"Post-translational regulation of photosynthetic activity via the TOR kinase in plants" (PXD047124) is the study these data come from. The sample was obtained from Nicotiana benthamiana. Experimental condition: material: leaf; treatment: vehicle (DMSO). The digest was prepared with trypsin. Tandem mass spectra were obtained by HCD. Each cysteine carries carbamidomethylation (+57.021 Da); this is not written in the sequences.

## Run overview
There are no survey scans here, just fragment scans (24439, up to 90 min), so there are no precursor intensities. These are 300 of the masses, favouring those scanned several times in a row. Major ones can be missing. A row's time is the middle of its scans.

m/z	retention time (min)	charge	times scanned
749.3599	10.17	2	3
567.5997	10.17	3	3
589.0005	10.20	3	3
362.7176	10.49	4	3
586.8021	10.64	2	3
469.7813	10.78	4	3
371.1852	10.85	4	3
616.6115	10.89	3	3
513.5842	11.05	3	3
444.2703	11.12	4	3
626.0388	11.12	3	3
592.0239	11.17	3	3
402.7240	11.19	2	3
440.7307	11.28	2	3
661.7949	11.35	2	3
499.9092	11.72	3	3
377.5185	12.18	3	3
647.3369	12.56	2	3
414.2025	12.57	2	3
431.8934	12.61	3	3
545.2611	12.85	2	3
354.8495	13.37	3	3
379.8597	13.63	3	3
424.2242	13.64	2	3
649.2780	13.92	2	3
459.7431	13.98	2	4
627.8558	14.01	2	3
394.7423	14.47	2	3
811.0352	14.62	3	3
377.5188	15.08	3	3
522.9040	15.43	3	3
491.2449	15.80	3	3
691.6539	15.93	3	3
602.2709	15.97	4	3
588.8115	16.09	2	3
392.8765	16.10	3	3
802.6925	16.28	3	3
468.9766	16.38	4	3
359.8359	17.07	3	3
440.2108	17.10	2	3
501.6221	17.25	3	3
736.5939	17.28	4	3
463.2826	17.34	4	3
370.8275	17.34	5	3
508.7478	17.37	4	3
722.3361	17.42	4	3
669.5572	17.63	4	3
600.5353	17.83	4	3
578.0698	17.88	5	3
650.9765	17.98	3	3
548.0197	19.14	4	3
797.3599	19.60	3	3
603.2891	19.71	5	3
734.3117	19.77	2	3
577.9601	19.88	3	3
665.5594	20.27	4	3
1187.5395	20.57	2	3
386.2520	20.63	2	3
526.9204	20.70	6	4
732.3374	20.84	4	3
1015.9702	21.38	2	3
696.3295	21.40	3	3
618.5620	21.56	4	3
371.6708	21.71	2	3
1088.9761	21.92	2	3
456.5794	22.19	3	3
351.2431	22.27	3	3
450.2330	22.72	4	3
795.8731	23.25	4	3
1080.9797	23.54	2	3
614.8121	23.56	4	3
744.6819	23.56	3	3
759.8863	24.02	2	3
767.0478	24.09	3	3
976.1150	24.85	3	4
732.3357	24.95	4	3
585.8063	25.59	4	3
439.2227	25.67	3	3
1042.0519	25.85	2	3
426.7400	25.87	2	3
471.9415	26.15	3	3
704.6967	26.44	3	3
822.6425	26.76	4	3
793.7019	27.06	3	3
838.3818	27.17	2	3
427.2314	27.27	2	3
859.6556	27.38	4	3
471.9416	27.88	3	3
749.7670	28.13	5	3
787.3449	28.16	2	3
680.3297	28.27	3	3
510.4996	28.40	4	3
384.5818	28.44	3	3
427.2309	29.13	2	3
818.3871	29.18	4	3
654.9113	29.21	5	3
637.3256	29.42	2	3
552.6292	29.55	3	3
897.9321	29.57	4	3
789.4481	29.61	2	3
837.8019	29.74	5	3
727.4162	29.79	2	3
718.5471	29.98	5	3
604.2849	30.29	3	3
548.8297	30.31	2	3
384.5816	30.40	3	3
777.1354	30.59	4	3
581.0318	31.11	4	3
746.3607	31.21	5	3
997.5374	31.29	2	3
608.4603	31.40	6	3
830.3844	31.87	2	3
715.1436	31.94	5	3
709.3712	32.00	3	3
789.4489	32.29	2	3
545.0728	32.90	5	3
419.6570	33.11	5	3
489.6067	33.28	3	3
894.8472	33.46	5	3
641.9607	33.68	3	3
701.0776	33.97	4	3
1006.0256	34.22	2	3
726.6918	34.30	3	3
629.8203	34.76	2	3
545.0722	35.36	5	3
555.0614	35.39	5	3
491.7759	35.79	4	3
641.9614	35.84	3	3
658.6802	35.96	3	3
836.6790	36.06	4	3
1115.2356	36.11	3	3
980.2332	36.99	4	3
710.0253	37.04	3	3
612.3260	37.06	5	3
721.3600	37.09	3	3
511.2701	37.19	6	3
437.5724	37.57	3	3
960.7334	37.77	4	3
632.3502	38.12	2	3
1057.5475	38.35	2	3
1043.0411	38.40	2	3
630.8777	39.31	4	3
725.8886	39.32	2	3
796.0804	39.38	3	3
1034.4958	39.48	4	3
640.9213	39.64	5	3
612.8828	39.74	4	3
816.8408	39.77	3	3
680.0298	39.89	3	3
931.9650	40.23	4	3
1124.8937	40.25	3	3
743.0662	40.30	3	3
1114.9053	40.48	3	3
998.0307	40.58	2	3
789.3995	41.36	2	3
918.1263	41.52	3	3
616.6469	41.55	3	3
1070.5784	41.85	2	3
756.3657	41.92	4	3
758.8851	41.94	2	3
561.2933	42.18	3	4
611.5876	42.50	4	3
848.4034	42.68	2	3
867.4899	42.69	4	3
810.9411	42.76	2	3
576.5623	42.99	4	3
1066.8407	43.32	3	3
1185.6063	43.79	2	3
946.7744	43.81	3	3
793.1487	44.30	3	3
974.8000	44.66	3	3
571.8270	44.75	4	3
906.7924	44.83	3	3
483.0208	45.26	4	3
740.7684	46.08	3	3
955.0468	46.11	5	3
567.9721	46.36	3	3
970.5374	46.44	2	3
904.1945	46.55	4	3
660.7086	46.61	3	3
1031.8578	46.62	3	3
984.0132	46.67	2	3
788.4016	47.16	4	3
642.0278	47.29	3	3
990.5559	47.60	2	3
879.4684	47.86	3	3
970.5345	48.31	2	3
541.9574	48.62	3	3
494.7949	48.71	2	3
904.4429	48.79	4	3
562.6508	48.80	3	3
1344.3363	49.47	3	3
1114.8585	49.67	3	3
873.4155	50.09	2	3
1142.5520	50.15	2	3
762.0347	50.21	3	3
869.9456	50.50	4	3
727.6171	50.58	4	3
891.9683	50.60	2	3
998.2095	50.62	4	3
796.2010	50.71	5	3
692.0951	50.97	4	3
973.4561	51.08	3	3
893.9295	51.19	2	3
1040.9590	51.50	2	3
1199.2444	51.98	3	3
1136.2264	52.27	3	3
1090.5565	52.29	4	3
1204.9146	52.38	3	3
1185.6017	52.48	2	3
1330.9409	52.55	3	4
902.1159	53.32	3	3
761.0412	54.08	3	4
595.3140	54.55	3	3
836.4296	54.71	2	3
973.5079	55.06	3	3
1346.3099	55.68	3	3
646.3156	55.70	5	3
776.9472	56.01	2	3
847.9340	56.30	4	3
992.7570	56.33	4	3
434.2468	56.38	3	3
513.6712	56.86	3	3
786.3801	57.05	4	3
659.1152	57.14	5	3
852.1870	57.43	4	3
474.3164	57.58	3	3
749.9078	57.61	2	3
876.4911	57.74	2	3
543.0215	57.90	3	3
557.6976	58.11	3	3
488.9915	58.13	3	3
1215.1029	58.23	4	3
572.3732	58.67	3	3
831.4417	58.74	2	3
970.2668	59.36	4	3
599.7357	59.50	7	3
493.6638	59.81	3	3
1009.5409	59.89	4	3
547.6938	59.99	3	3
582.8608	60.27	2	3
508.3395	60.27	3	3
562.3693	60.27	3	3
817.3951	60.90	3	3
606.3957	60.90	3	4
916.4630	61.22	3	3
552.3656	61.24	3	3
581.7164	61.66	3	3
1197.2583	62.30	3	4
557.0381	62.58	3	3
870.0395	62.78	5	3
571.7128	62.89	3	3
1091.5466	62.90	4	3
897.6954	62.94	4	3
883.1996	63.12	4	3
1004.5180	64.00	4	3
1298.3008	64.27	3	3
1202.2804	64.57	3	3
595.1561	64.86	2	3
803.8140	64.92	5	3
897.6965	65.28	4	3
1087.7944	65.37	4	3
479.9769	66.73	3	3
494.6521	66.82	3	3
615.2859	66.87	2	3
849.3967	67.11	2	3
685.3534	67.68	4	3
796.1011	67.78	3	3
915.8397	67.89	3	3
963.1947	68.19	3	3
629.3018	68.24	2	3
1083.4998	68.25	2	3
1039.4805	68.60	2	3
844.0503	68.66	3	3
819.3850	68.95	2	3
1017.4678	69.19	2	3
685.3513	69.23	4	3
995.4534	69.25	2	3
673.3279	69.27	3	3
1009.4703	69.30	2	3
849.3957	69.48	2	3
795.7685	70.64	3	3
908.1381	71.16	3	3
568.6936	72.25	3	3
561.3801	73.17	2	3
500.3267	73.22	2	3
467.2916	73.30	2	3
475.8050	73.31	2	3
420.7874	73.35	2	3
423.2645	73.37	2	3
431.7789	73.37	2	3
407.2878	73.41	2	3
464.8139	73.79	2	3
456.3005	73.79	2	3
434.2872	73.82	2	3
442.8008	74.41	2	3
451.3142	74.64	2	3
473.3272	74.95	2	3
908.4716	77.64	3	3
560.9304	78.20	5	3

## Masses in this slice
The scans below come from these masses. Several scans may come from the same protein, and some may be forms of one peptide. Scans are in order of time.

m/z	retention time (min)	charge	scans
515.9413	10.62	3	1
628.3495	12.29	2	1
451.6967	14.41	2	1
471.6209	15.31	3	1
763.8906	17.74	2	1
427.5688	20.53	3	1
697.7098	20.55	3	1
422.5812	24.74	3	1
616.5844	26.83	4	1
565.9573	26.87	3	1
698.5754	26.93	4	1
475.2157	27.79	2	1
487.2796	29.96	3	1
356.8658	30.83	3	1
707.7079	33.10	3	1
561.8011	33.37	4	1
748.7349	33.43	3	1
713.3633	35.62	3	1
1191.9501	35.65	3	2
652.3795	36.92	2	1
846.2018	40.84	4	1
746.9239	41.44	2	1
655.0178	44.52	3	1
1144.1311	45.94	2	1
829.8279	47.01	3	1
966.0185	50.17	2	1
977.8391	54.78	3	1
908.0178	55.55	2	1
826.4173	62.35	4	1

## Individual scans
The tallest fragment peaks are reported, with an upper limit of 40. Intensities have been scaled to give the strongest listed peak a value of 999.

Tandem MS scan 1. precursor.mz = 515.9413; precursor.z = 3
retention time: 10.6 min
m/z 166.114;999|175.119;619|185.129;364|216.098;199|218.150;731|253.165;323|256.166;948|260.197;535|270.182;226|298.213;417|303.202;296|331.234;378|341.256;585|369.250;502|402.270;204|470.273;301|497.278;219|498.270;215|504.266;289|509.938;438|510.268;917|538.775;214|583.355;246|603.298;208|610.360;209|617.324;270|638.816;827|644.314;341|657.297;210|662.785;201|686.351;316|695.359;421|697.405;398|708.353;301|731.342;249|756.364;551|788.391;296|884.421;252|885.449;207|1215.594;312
Ranking:
  LRAELNTSNSERR (very strong, 99%)
Peak labels:
175.119 → y1
166.114 → y2(2+)
538.775 → y9(2+)
603.298 → y10(2+)
638.816 → y11(2+)
470.273 → b4
583.355 → b5
697.405 → b6
1215.594 → b11
686.351 → b12(2+)
644.314 → y5-NH3
731.342 → y6-NH3
708.353 → y12-NH3(2+)
253.165 → b2-NH3
509.938 → p-H2O(3+)
510.268 → p-NH3(3+)
216.098 → internal-NT

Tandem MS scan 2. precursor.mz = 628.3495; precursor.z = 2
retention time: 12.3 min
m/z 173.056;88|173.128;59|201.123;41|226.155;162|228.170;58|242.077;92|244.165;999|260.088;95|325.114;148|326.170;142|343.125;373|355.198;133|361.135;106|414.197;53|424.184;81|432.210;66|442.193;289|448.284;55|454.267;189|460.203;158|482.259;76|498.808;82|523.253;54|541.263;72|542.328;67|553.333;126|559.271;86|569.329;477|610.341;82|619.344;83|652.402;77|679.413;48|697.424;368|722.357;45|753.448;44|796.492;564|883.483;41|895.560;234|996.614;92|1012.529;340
Ranking:
  DGSTVVKPVEPK (very strong, 99%)
Peak labels:
244.165 → y2
569.329 → y5
697.424 → y6
796.492 → y7
895.560 → y8
448.284 → y8(2+)
996.614 → y9
498.808 → y9(2+)
542.328 → y10(2+)
173.056 → b2
260.088 → b3
361.135 → b4
460.203 → b5
559.271 → b6
883.483 → b9
1012.529 → b10
226.155 → y2-H2O
355.198 → y3-H2O
454.267 → y4-H2O
679.413 → y6-H2O
242.077 → b3-H2O
343.125 → b4-H2O
442.193 → b5-H2O
541.263 → b6-H2O
432.210 → a5
619.344 → p-H2O(2+)
173.128 → internal-TV-CO
201.123 → internal-TV
228.170 → internal-VK
326.170 → internal-PVE

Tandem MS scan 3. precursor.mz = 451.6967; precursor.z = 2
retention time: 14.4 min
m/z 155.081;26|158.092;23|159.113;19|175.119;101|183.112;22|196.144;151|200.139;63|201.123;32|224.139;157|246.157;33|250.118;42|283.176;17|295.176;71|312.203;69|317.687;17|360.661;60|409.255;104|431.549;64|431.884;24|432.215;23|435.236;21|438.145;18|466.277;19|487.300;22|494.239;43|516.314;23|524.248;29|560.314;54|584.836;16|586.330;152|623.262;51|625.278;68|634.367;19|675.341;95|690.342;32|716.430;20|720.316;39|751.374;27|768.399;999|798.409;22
Ranking:
  NYMTMSR (strong, 90%)
Peak labels:
175.119 → y1
494.239 → y4
625.278 → y5
158.092 → y1-NH3
250.118 → a2

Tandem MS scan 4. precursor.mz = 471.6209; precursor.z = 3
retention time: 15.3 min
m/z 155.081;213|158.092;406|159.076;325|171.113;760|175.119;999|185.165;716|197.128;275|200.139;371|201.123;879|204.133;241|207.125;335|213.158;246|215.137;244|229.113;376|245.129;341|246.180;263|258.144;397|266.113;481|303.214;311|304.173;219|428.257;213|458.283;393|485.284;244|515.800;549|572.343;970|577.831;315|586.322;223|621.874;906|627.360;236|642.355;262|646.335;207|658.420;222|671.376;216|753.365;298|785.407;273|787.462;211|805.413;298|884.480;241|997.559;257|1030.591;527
Ranking:
  GLVIDKEKGNLVK (very strong, 99%)
Peak labels:
246.180 → y2
658.420 → y6
787.462 → y7
458.283 → y8(2+)
1030.591 → y9
515.800 → y9(2+)
572.343 → y10(2+)
621.874 → y11(2+)
171.113 → b2

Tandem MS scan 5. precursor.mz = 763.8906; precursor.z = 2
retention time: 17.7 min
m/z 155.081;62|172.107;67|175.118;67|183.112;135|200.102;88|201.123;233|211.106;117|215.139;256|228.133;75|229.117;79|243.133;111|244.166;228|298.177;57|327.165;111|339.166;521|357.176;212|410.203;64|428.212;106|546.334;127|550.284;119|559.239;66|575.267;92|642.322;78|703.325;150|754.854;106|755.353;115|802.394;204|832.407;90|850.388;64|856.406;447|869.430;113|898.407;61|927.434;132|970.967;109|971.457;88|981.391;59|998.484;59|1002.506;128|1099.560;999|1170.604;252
Ranking:
  EVQAPTVVQTDDPK (very strong, 99%)
Peak labels:
244.166 → y2
575.267 → y5
703.325 → y6
802.394 → y7
1002.506 → y9
1099.560 → y10
550.284 → y10(2+)
1170.604 → y11
229.117 → b2
357.176 → b3
428.212 → b4
211.106 → b2-H2O
339.166 → b3-H2O
410.203 → b4-H2O
201.123 → a2
172.107 → internal-QA-CO
200.102 → internal-QA
228.133 → internal-VQ
298.177 → internal-PTV

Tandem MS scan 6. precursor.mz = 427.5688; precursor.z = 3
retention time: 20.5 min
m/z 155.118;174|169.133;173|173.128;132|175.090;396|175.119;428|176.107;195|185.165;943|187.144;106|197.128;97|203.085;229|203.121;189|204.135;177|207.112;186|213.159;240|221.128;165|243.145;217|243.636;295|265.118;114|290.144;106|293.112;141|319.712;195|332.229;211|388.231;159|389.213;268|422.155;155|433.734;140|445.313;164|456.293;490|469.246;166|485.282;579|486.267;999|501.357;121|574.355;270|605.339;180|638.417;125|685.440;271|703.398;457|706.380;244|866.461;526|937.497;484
Ranking:
  LMVAYEELKGK (very strong, 99%)
Peak labels:
204.135 → y2
332.229 → y3
445.313 → y4
574.355 → y5
703.398 → y6
866.461 → y7
433.734 → y7(2+)
937.497 → y8
422.155 → internal-YEE

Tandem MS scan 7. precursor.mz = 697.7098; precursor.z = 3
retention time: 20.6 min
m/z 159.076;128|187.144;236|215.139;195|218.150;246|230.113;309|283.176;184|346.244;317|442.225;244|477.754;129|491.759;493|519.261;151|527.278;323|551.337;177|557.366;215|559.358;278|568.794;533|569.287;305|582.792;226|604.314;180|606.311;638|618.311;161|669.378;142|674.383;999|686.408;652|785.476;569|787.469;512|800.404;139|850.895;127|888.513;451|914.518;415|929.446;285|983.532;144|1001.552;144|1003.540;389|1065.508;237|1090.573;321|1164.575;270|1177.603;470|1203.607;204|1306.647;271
Ranking:
  KTITLEVESSDTIDNVKAK (very strong, 99%)
Peak labels:
218.150 → y2
346.244 → y3
559.358 → y5
674.383 → y6
787.469 → y7
888.513 → y8
1003.540 → y9
1090.573 → y10
1177.603 → y11
1306.647 → y12
557.366 → b5
686.408 → b6
785.476 → b7
914.518 → b8
1001.552 → b9
1203.607 → b11
669.378 → b6-NH3
983.532 → b9-H2O
187.144 → internal-TI-CO
215.139 → internal-TI

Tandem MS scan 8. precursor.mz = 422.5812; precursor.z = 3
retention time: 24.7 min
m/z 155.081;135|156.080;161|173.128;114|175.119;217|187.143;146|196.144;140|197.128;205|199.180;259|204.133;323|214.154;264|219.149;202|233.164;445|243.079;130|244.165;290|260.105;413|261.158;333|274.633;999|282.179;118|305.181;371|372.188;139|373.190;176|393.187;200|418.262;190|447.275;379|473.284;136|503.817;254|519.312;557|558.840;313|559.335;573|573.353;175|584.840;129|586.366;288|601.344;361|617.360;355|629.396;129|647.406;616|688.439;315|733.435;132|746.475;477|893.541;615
Ranking:
  MQIFVKTLTGK (weak, 50%)
  MQIFVKTITGK (weak, 50%)
Leucine and isoleucine cannot be told apart here.
Peak labels (first sequence):
204.133 → y2
305.181 → y3
418.262 → y4
519.312 → y5
647.406 → y6
746.475 → y7
893.541 → y8
447.275 → y8(2+)
503.817 → y9(2+)
260.105 → b2
373.190 → b3
629.396 → y6-H2O
558.840 → y10-H2O(2+)
559.335 → y10-NH3(2+)
243.079 → b2-NH3
233.164 → internal-IF-CO
261.158 → internal-IF

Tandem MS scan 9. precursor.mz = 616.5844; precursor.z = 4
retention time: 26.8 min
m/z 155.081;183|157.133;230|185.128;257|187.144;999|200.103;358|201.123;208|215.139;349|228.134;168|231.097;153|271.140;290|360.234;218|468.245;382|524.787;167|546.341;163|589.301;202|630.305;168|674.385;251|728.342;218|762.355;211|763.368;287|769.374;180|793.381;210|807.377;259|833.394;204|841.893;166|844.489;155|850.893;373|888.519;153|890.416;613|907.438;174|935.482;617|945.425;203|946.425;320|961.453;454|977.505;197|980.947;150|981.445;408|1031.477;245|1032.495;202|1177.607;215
Relative to scan 7, this peptide measures about 372.20 Da heavier. Recurring here: scan 7's y6, y8 and y11.
Ranking:
  TLTGKTITLEVESSDTIDNVKAK (weak, 60%)
Peak labels:
674.385 → y6
888.519 → y8
1177.607 → y11
589.301 → y11(2+)
215.139 → b2
201.123 → y2-NH3
187.144 → a2

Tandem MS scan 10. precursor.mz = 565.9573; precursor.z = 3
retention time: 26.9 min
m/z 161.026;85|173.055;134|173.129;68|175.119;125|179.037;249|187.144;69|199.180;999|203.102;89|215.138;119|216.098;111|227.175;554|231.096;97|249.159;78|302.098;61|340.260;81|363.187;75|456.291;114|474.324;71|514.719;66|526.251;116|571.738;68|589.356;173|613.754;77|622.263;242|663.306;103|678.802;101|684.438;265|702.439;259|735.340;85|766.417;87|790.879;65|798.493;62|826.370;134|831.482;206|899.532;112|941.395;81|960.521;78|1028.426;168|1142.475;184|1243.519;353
Ranking:
  LLLITNSDYHYTDK (very strong, 99%)
Peak labels:
363.187 → y3
526.251 → y4
663.306 → y5
826.370 → y6
941.395 → y7
1028.426 → y8
514.719 → y8(2+)
1142.475 → y9
571.738 → y9(2+)
1243.519 → y10
622.263 → y10(2+)
678.802 → y11(2+)
735.340 → y12(2+)
227.175 → b2
340.260 → b3
613.754 → y10-NH3(2+)
199.180 → a2
187.144 → internal-IT-CO
215.138 → internal-IT
216.098 → internal-TN

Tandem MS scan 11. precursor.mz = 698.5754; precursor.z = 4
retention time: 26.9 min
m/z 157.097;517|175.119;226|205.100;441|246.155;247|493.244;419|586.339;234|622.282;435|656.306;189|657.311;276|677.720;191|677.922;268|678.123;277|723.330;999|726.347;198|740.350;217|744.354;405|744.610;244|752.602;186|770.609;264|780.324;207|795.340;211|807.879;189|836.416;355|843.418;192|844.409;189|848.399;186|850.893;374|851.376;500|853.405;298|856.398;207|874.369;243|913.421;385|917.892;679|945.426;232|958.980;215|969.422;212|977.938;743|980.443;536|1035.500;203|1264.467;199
Ranking:
  TMGRPAQTLAATHMEDNELTESMQK picked at isotope +1 (strong, 90%)
Peak labels:
493.244 → y4
622.282 → y5
723.330 → y6
836.416 → y7
917.892 → y16(2+)
726.347 → y19(3+)
853.405 → y23(3+)
843.418 → b8
856.398 → b16(2+)
913.421 → b17(2+)
977.938 → b18(2+)
969.422 → b18-NH3(2+)
205.100 → a2

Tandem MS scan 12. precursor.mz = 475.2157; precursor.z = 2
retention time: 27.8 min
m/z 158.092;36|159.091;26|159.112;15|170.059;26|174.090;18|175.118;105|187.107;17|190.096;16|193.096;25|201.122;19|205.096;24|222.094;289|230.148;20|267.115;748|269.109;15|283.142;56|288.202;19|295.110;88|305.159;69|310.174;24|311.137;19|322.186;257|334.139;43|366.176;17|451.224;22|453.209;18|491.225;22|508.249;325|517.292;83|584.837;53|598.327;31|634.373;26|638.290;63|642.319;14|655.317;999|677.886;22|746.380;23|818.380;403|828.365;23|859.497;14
Ranking:
  MYFGEFR (very strong, 99%)
Peak labels:
175.118 → y1
322.186 → y2
451.224 → y3
508.249 → y4
655.317 → y5
818.380 → y6
295.110 → b2
158.092 → y1-NH3
305.159 → y2-NH3
491.225 → y4-NH3
638.290 → y5-NH3
267.115 → a2
205.096 → internal-FG
283.142 → internal-YF-CO
311.137 → internal-YF
334.139 → internal-FGE

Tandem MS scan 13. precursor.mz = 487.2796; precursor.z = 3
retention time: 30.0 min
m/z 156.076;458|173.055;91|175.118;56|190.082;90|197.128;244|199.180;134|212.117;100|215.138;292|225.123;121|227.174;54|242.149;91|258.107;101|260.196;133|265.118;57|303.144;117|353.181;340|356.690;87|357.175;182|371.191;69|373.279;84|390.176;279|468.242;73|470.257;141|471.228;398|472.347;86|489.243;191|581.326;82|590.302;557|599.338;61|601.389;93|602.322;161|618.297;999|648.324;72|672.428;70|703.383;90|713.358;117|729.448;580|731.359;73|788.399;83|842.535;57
Ranking:
  RAEGGFLGAEVILK (very strong, 99%)
Peak labels:
260.196 → y2
373.279 → y3
472.347 → y4
601.389 → y5
672.428 → y6
729.448 → y7
842.535 → y8
471.228 → b5
618.297 → b6
788.399 → b8
590.302 → a6
242.149 → internal-LGA
258.107 → internal-AEG
357.175 → internal-GAEV
371.191 → internal-LGAE

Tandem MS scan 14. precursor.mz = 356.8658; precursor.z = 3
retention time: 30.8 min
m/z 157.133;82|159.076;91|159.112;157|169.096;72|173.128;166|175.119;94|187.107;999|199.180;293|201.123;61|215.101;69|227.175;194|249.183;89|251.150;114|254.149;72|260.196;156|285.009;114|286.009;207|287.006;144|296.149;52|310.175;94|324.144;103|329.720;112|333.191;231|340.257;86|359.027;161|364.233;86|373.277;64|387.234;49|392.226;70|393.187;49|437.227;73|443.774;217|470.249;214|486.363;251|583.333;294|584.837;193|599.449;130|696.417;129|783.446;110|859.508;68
Ranking:
  DVASILHWK (very strong, 99%)
Peak labels:
333.191 → y2
470.249 → y3
583.333 → y4
696.417 → y5
783.446 → y6
392.226 → y6(2+)
215.101 → b2
187.107 → a2
364.233 → internal-ILH
437.227 → internal-LHW

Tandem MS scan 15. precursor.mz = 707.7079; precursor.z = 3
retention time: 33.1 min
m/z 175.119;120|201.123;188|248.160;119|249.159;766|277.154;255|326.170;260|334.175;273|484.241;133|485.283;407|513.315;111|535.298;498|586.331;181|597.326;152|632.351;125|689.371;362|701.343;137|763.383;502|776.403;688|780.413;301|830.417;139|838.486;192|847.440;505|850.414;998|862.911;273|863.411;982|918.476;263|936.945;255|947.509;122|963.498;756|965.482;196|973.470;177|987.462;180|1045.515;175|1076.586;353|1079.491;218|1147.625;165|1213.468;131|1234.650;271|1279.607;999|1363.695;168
Ranking:
  LYGVEPVESAILSGGNPGPHK (moderate, 75%)
Peak labels:
535.298 → y5
763.383 → y8
850.414 → y9
963.498 → y10
1076.586 → y11
1147.625 → y12
1234.650 → y13
1363.695 → y14
780.413 → y16(2+)
277.154 → b2
334.175 → b3
1045.515 → b10
249.159 → a2
201.123 → internal-LS
326.170 → internal-VEP
484.241 → internal-PVESA
597.326 → internal-PVESAI

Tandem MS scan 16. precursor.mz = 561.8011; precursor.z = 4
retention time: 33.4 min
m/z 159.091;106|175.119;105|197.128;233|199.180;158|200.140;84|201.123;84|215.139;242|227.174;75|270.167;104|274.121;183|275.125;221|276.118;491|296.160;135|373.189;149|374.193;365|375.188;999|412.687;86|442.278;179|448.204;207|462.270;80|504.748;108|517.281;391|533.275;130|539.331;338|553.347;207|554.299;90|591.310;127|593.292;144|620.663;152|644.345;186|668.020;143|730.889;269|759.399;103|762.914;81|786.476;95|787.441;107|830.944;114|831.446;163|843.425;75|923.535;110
Ranking:
  ELAAAQHDLQMLHVQIEAVK (strong, 90%)
Peak labels:
786.476 → y7
923.535 → y8
462.270 → y8(2+)
830.944 → y14(2+)
554.299 → y14(3+)
620.663 → y16(3+)
644.345 → y17(3+)
668.020 → y18(3+)
843.425 → b15(2+)
296.160 → b3-H2O
215.139 → a2
831.446 → y14(2+) isotope

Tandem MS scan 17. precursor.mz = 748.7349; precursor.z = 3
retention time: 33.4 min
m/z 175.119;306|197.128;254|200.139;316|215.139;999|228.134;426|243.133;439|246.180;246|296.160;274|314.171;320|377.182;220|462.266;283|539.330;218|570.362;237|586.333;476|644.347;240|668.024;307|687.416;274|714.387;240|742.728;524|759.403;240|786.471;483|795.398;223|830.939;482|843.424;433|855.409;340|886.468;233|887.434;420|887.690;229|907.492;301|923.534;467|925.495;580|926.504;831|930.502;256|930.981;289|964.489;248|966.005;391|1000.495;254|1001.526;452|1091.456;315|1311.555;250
The same neutral mass as scan 16, at another charge and at about the same time. Shared peaks include that scan's b15(2+), y7, y8, y8(2+), y14(2+), y17(3+) and y18(3+).
Ranking:
  ELAAAQHDLQMLHVQIEAVK (very strong, 99%)
Peak labels:
246.180 → y2
786.471 → y7
923.534 → y8
462.266 → y8(2+)
830.939 → y14(2+)
930.502 → y16(2+)
966.005 → y17(2+)
644.347 → y17(3+)
1001.526 → y18(2+)
668.024 → y18(3+)
243.133 → b2
314.171 → b3
843.424 → b15(2+)
964.489 → b17(2+)
886.468 → y15-NH3(2+)
296.160 → b3-H2O
215.139 → a2
742.728 → p-H2O(3+)
200.139 → internal-VQ-CO
228.134 → internal-VQ

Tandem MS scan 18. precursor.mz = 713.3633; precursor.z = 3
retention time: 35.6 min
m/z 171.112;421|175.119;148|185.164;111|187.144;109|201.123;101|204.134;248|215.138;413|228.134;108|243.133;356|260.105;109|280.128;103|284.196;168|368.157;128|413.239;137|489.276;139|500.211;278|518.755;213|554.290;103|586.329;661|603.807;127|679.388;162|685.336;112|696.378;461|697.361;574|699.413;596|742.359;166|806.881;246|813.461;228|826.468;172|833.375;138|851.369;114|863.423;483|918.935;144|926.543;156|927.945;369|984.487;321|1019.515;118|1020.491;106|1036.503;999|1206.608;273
Ranking:
  AVIELENYGLPFSRTEDGK (very strong, 99%)
Peak labels:
204.134 → y2
1036.503 → y9
518.755 → y9(2+)
1206.608 → y11
603.807 → y11(2+)
685.336 → y12(2+)
742.359 → y13(2+)
806.881 → y14(2+)
863.423 → y15(2+)
927.945 → y16(2+)
984.487 → y17(2+)
171.112 → b2
284.196 → b3
413.239 → b4
918.935 → y16-H2O(2+)
215.138 → internal-IE-CO
243.133 → internal-IE

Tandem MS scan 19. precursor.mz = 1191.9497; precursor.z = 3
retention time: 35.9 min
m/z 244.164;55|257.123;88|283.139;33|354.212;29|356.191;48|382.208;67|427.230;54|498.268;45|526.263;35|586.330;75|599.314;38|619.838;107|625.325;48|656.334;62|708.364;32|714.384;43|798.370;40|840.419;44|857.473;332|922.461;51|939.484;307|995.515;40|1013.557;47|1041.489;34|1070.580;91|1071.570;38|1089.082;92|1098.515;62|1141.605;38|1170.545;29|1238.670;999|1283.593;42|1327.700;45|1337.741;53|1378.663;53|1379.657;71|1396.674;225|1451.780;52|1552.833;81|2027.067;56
Ranking:
  NAAVAAAN(+0.98)GGANAANFPSVGANVTNVPAGGVPSGAIPTPK picked at isotope +1 (very weak, 30%)
  NAAVAAANGGANAANFPSVGANVTNVPAGGVPSGAIPTPK picked at isotope +2 (very weak, 15%)
The 1 Da shift has two readings: isotope or deamidation.
Peak labels (first sequence):
244.164 → y2
257.123 → b3
356.191 → b4
427.230 → b5
498.268 → b6
798.370 → b10

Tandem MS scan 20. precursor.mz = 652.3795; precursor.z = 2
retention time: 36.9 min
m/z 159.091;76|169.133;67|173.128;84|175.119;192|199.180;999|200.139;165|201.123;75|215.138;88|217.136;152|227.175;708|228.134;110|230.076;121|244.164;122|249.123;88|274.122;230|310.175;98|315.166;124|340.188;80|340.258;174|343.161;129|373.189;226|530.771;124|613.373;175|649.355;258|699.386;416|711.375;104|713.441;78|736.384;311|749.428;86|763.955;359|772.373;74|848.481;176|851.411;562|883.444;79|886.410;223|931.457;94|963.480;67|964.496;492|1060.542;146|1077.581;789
Ranking:
  IILLDSPLEYK (very strong, 99%)
Peak labels:
310.175 → y2
649.355 → y5
736.384 → y6
851.411 → y7
964.496 → y8
1077.581 → y9
227.175 → b2
340.258 → b3
199.180 → a2
340.188 → internal-PLE

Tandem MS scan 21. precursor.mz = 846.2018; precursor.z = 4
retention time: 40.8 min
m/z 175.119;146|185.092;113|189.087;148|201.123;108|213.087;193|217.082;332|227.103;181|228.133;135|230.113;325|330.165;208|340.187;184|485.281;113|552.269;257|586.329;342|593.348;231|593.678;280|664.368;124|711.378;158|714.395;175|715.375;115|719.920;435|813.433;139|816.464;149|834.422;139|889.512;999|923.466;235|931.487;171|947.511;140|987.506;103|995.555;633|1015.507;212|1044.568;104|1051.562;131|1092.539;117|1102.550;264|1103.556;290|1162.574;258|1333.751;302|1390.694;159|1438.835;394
Ranking:
  SEIMSKPELFVEPDPELPLALLDQKEAGKR picked at isotope +2 (strong, 90%)
Peak labels:
175.119 → y1
816.464 → y7
931.487 → y8
1044.568 → y9
1438.835 → y13
719.920 → y13(2+)
889.512 → y16(2+)
593.348 → y16(3+)
995.555 → y18(2+)
217.082 → b2
330.165 → b3
1015.507 → b9
1162.574 → b10
1390.694 → b12
1051.562 → y19-NH3(2+)
1103.556 → b20-NH3(2+)
189.087 → a2
185.092 → internal-PD-CO
213.087 → internal-PD
227.103 → internal-PE
340.187 → internal-PEL
552.269 → internal-PDPEL
593.678 → y16(3+) isotope

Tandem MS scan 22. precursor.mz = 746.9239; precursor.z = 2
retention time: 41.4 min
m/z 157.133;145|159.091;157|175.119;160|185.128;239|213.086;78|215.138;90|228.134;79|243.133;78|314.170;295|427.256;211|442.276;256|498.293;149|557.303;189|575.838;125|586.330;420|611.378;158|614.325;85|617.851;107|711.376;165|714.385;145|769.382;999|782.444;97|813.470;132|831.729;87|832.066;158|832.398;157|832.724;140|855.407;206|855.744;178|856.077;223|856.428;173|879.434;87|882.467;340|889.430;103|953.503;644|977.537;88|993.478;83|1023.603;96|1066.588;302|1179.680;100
Ranking:
  ALELLALPDDGIPR (very strong, 99%)
Peak labels:
175.119 → y1
442.276 → y4
557.303 → y5
769.382 → y7
882.467 → y8
953.503 → y9
1066.588 → y10
1179.680 → y11
185.128 → b2
314.170 → b3
427.256 → b4
611.378 → b6
157.133 → a2
213.086 → internal-PD
215.138 → internal-LE-CO
243.133 → internal-LE

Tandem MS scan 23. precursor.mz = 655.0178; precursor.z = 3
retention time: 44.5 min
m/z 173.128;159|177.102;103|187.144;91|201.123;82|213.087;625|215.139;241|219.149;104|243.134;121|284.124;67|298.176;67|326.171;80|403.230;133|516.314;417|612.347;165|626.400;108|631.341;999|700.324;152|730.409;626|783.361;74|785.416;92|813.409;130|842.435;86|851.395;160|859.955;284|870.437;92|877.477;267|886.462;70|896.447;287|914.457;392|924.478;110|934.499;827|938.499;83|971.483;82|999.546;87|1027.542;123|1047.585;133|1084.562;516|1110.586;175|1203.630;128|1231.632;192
Ranking: unknown

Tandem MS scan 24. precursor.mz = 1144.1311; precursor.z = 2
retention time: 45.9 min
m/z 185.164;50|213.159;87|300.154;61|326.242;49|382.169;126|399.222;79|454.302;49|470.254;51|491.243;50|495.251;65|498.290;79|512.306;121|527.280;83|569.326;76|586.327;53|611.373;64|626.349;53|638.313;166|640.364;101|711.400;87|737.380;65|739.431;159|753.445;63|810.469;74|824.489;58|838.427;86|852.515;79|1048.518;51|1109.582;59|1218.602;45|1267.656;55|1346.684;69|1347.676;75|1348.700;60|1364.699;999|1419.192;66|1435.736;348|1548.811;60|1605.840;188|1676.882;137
Ranking:
  LVIADVAGLAPGTGTLTVFTNEK (very strong, 99%)
Peak labels:
491.243 → y4
638.313 → y5
737.380 → y6
838.427 → y7
1109.582 → y10
1267.656 → y12
1364.699 → y13
1435.736 → y14
1548.811 → y15
1605.840 → y16
1676.882 → y17
213.159 → b2
326.242 → b3
512.306 → b5
611.373 → b6
739.431 → b8
852.515 → b9
1346.684 → y13-H2O
1347.676 → y13-NH3
185.164 → a2
300.154 → internal-IAD
399.222 → internal-VIAD
527.280 → internal-PGTGTL

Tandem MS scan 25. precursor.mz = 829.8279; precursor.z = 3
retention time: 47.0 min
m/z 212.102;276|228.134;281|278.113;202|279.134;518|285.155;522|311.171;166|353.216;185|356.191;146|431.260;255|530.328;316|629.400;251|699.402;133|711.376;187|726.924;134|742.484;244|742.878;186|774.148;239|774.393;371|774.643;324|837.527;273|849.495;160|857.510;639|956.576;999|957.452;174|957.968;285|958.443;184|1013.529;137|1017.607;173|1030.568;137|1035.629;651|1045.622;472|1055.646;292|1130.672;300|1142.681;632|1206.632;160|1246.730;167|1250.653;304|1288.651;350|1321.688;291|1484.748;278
Ranking:
  LNGIALRVPTPNVSVVDLVVNVAK (very strong, 99%)
Peak labels:
431.260 → y4
530.328 → y5
629.400 → y6
742.484 → y7
857.510 → y8
956.576 → y9
1055.646 → y10
1142.681 → y11
726.924 → y14(2+)
1045.622 → y20(2+)
1130.672 → y22(2+)
228.134 → b2
285.155 → b3
837.527 → b8
1035.629 → b10
1246.730 → b12
1017.607 → b10-H2O
212.102 → internal-PN
311.171 → internal-PNV
356.191 → internal-NGIA

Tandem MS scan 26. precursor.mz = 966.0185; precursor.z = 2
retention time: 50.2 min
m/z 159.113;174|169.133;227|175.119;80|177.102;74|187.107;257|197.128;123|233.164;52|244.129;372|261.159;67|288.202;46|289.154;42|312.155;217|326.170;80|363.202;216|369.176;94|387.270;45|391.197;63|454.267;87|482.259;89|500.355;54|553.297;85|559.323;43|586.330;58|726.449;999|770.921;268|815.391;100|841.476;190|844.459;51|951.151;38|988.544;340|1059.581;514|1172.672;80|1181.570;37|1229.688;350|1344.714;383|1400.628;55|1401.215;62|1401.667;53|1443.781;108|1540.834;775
Ranking:
  SVGFPVDGLAFDPELVIR (very strong, 99%)
Peak labels:
175.119 → y1
288.202 → y2
387.270 → y3
500.355 → y4
726.449 → y6
841.476 → y7
988.544 → y8
1059.581 → y9
1172.672 → y10
1229.688 → y11
1344.714 → y12
1443.781 → y13
1540.834 → y14
770.921 → y14(2+)
844.459 → y15(2+)
187.107 → b2
244.129 → b3
391.197 → b4
159.113 → a2
363.202 → a4
169.133 → internal-PV-CO
197.128 → internal-PV
312.155 → internal-PVD
369.176 → internal-PVDG
482.259 → internal-PVDGL
553.297 → internal-PVDGLA

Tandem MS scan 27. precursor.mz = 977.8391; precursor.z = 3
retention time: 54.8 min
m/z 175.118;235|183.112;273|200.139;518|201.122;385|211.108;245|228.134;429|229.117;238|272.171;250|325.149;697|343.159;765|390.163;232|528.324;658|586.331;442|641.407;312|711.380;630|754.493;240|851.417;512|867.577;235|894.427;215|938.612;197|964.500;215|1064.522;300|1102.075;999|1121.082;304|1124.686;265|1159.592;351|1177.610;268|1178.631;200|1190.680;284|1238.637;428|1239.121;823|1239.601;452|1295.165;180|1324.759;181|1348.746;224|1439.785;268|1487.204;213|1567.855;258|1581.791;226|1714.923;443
Ranking:
  EVNIGTDPYEVFQDAEWALLIGAKPR (very strong, 99%)
Peak labels:
175.118 → y1
272.171 → y2
528.324 → y5
641.407 → y6
754.493 → y7
867.577 → y8
938.612 → y9
1124.686 → y10
1324.759 → y12
1439.785 → y13
1567.855 → y14
1714.923 → y15
1102.075 → y19(2+)
1159.592 → y20(2+)
1238.637 → y22(2+)
1295.165 → y23(2+)
229.117 → b2
343.159 → b3
211.108 → b2-H2O
325.149 → b3-H2O
201.122 → a2
200.139 → internal-AK
228.134 → internal-NI
390.163 → internal-PYE

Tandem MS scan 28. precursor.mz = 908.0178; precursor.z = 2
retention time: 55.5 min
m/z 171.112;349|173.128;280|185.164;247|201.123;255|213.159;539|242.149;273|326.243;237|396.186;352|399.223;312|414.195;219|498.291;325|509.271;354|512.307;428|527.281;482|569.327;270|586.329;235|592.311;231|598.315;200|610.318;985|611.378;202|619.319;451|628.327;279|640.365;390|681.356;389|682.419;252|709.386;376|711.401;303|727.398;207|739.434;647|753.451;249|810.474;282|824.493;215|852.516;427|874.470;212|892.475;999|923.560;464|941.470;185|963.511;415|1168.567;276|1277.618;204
Compared with scan 24, this peptide measures about 472.23 Da lighter. Recurring here: that scan's b2, b3, b5, b6, b8 and b9. Shifted by that mass: that scan's y13 to 892.475 (y9 here), y14 to 963.511 (y10 here).
Ranking:
  LVIADVAGLAPGTGTLTVF (strong, 90%)
Peak labels:
892.475 → y9
963.511 → y10
213.159 → b2
326.243 → b3
512.307 → b5
611.378 → b6
739.434 → b8
852.516 → b9
923.560 → b10
874.470 → y9-H2O
185.164 → a2
242.149 → internal-AGL
399.223 → internal-VIAD
414.195 → internal-PGTGT
527.281 → internal-PGTGTL

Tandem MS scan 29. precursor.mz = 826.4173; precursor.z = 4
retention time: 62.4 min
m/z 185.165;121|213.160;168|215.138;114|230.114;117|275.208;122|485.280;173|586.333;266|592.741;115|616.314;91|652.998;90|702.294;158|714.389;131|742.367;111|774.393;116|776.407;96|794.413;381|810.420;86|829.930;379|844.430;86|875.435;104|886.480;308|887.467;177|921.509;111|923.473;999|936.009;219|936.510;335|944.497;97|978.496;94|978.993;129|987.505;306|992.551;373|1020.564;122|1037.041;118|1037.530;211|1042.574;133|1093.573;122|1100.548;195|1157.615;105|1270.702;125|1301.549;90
Ranking:
  TQDEEVGDGTTSVIVLAGEMLHVAEAFIDKK (strong, 90%)
Peak labels:
275.208 → y2
921.509 → y8
1020.564 → y9
1157.615 → y10
1270.702 → y11
794.413 → y14(2+)
829.930 → y15(2+)
886.480 → y16(2+)
936.009 → y17(2+)
992.551 → y18(2+)
230.114 → b2
702.294 → b6
1301.549 → b13-H2O
936.510 → y17(2+) isotope

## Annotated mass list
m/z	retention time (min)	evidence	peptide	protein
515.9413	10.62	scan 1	LRAELNTSNSERR	Protein FLX-like 2 (A0A1U7WZN3)
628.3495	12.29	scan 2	DGSTVVKPVEPK	SH3 domain-containing protein C23A1.17-like (A0A1U7VVU1)
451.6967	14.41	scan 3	NYMTMSR	Protein FLX-like 2 (A0A1U7WZN3)
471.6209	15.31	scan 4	GLVIDKEKGNLVK	Uncharacterized protein LOC107827682 isoform X1 (A0AC58SR09)
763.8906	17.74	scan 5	EVQAPTVVQTDDPK	Malate dehydrogenase [NADP], chloroplastic (A0A1U7WCP6)
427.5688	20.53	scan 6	LMVAYEELKGK	SH3 domain-containing protein C23A1.17-like (A0A1U7VVU1)
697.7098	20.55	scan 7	KTITLEVESSDTIDNVKAK	UBI11 (or a close relative)
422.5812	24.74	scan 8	MQIFVKTLTGK (I or L uncertain)	UBI11 (or a close relative)
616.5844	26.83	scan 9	TLTGKTITLEVESSDTIDNVKAK (uncertain)	UBI11 (or a close relative), if the peptide is right
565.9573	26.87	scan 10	LLLITNSDYHYTDK	Uncharacterized protein LOC107827682 isoform X1 (A0AC58SR09)
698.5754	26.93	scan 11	TMGRPAQTLAATHMEDNELTESMQK picked at isotope +1	Uncharacterized protein LOC107827682 isoform X1 (A0AC58SR09)
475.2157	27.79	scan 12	MYFGEFR	Aminomethyltransferase (A0A1U7X8P5)
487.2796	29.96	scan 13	RAEGGFLGAEVILK	Aminomethyltransferase (A0A1U7X8P5)
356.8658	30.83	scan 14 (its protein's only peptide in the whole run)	DVASILHWK	Carbonic anhydrase (A0A1U7YDQ8) (rests on one peptide)
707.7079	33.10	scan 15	LYGVEPVESAILSGGNPGPHK (uncertain)	-
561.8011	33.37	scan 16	ELAAAQHDLQMLHVQIEAVK	Protein FLX-like 2 (A0A1U7WZN3)
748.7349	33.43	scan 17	ELAAAQHDLQMLHVQIEAVK	Protein FLX-like 2 (A0A1U7WZN3)
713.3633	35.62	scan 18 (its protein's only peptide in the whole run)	AVIELENYGLPFSRTEDGK	Succinate dehydrogenase [ubiquinone] flavoprotein subunit, mitochondrial (A0A1U7Y5Z6) (or a close relative) (rests on one peptide)
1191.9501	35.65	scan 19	NAAVAAAN(+0.98)GGANAANFPSVGANVTNVPAGGVPSGAIPTPK picked at isotope +1 (only a guess)	SH3 domain-containing protein C23A1.17-like (A0A1U7VVU1), if the peptide is right
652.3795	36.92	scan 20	IILLDSPLEYK	T-complex protein 1 subunit gamma (A0A1U7X444)
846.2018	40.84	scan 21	SEIMSKPELFVEPDPELPLALLDQKEAGKR picked at isotope +2	Uncharacterized protein LOC107827682 isoform X1 (A0AC58SR09)
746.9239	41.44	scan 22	ALELLALPDDGIPR	Probable 18S rRNA (Guanine-N(7))-methyltransferase (A0A1U7WJB7)
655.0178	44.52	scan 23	not assigned	-
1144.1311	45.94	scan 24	LVIADVAGLAPGTGTLTVFTNEK	Aminomethyltransferase (A0A1U7X8P5)
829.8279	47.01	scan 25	LNGIALRVPTPNVSVVDLVVNVAK	GAPB
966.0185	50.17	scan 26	SVGFPVDGLAFDPELVIR	Uncharacterized protein LOC107827682 isoform X1 (A0AC58SR09)
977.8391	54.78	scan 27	EVNIGTDPYEVFQDAEWALLIGAKPR	Malate dehydrogenase [NADP], chloroplastic (A0A1U7WCP6)
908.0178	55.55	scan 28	LVIADVAGLAPGTGTLTVF	Aminomethyltransferase (A0A1U7X8P5)
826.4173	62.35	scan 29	TQDEEVGDGTTSVIVLAGEMLHVAEAFIDKK	T-complex protein 1 subunit gamma (A0A1U7X444)

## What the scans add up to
- Scans 1, 3, 16 and 17: 3 peptides of Protein FLX-like 2 (LOC104228826, A0A1U7WZN3, Nicotiana sylvestris). These scans cover residues 92-111, 221-227 and 232-244 of its 457 residues.
- Scans 2 and 6: 2 peptides of SH3 domain-containing protein C23A1.17-like (LOC104220000, A0A1U7VVU1, Nicotiana sylvestris). These scans cover residues 291-302 and 490-500 of its 548 residues. Scan 19 may belong here too.
- Scans 4, 10, 11, 21 and 26: 5 peptides of Uncharacterized protein LOC107827682 isoform X1 (LOC107827682, A0AC58SR09, Nicotiana tabacum). These scans cover residues 192-222, 319-362 and 513-537 of its 626 residues.
- Scans 5 and 27: 2 peptides of Malate dehydrogenase [NADP], chloroplastic (LOC104222455, A0A1U7WCP6, Nicotiana sylvestris). These scans cover residues 57-70 and 160-185 of its 440 residues.
- Scans 7 and 8: 2 peptides of Polyubiquitin (UBI11, P0CG85, Nicotiana sylvestris). These scans cover residues 1-29 of its 457 residues. Each could also come from a close relative. Scan 9 may belong here too.
- Scans 12, 13, 24 and 28: 4 peptides of Aminomethyltransferase (LOC104231511, A0A1U7X8P5, Nicotiana sylvestris). These scans cover residues 103-125, 205-211 and 301-314 of its 406 residues.
- Scans 20 and 29: 2 peptides of T-complex protein 1 subunit gamma (LOC104234928, A0A1U7X444, Nicotiana sylvestris). These scans cover residues 84-114 and 238-248 of its 557 residues.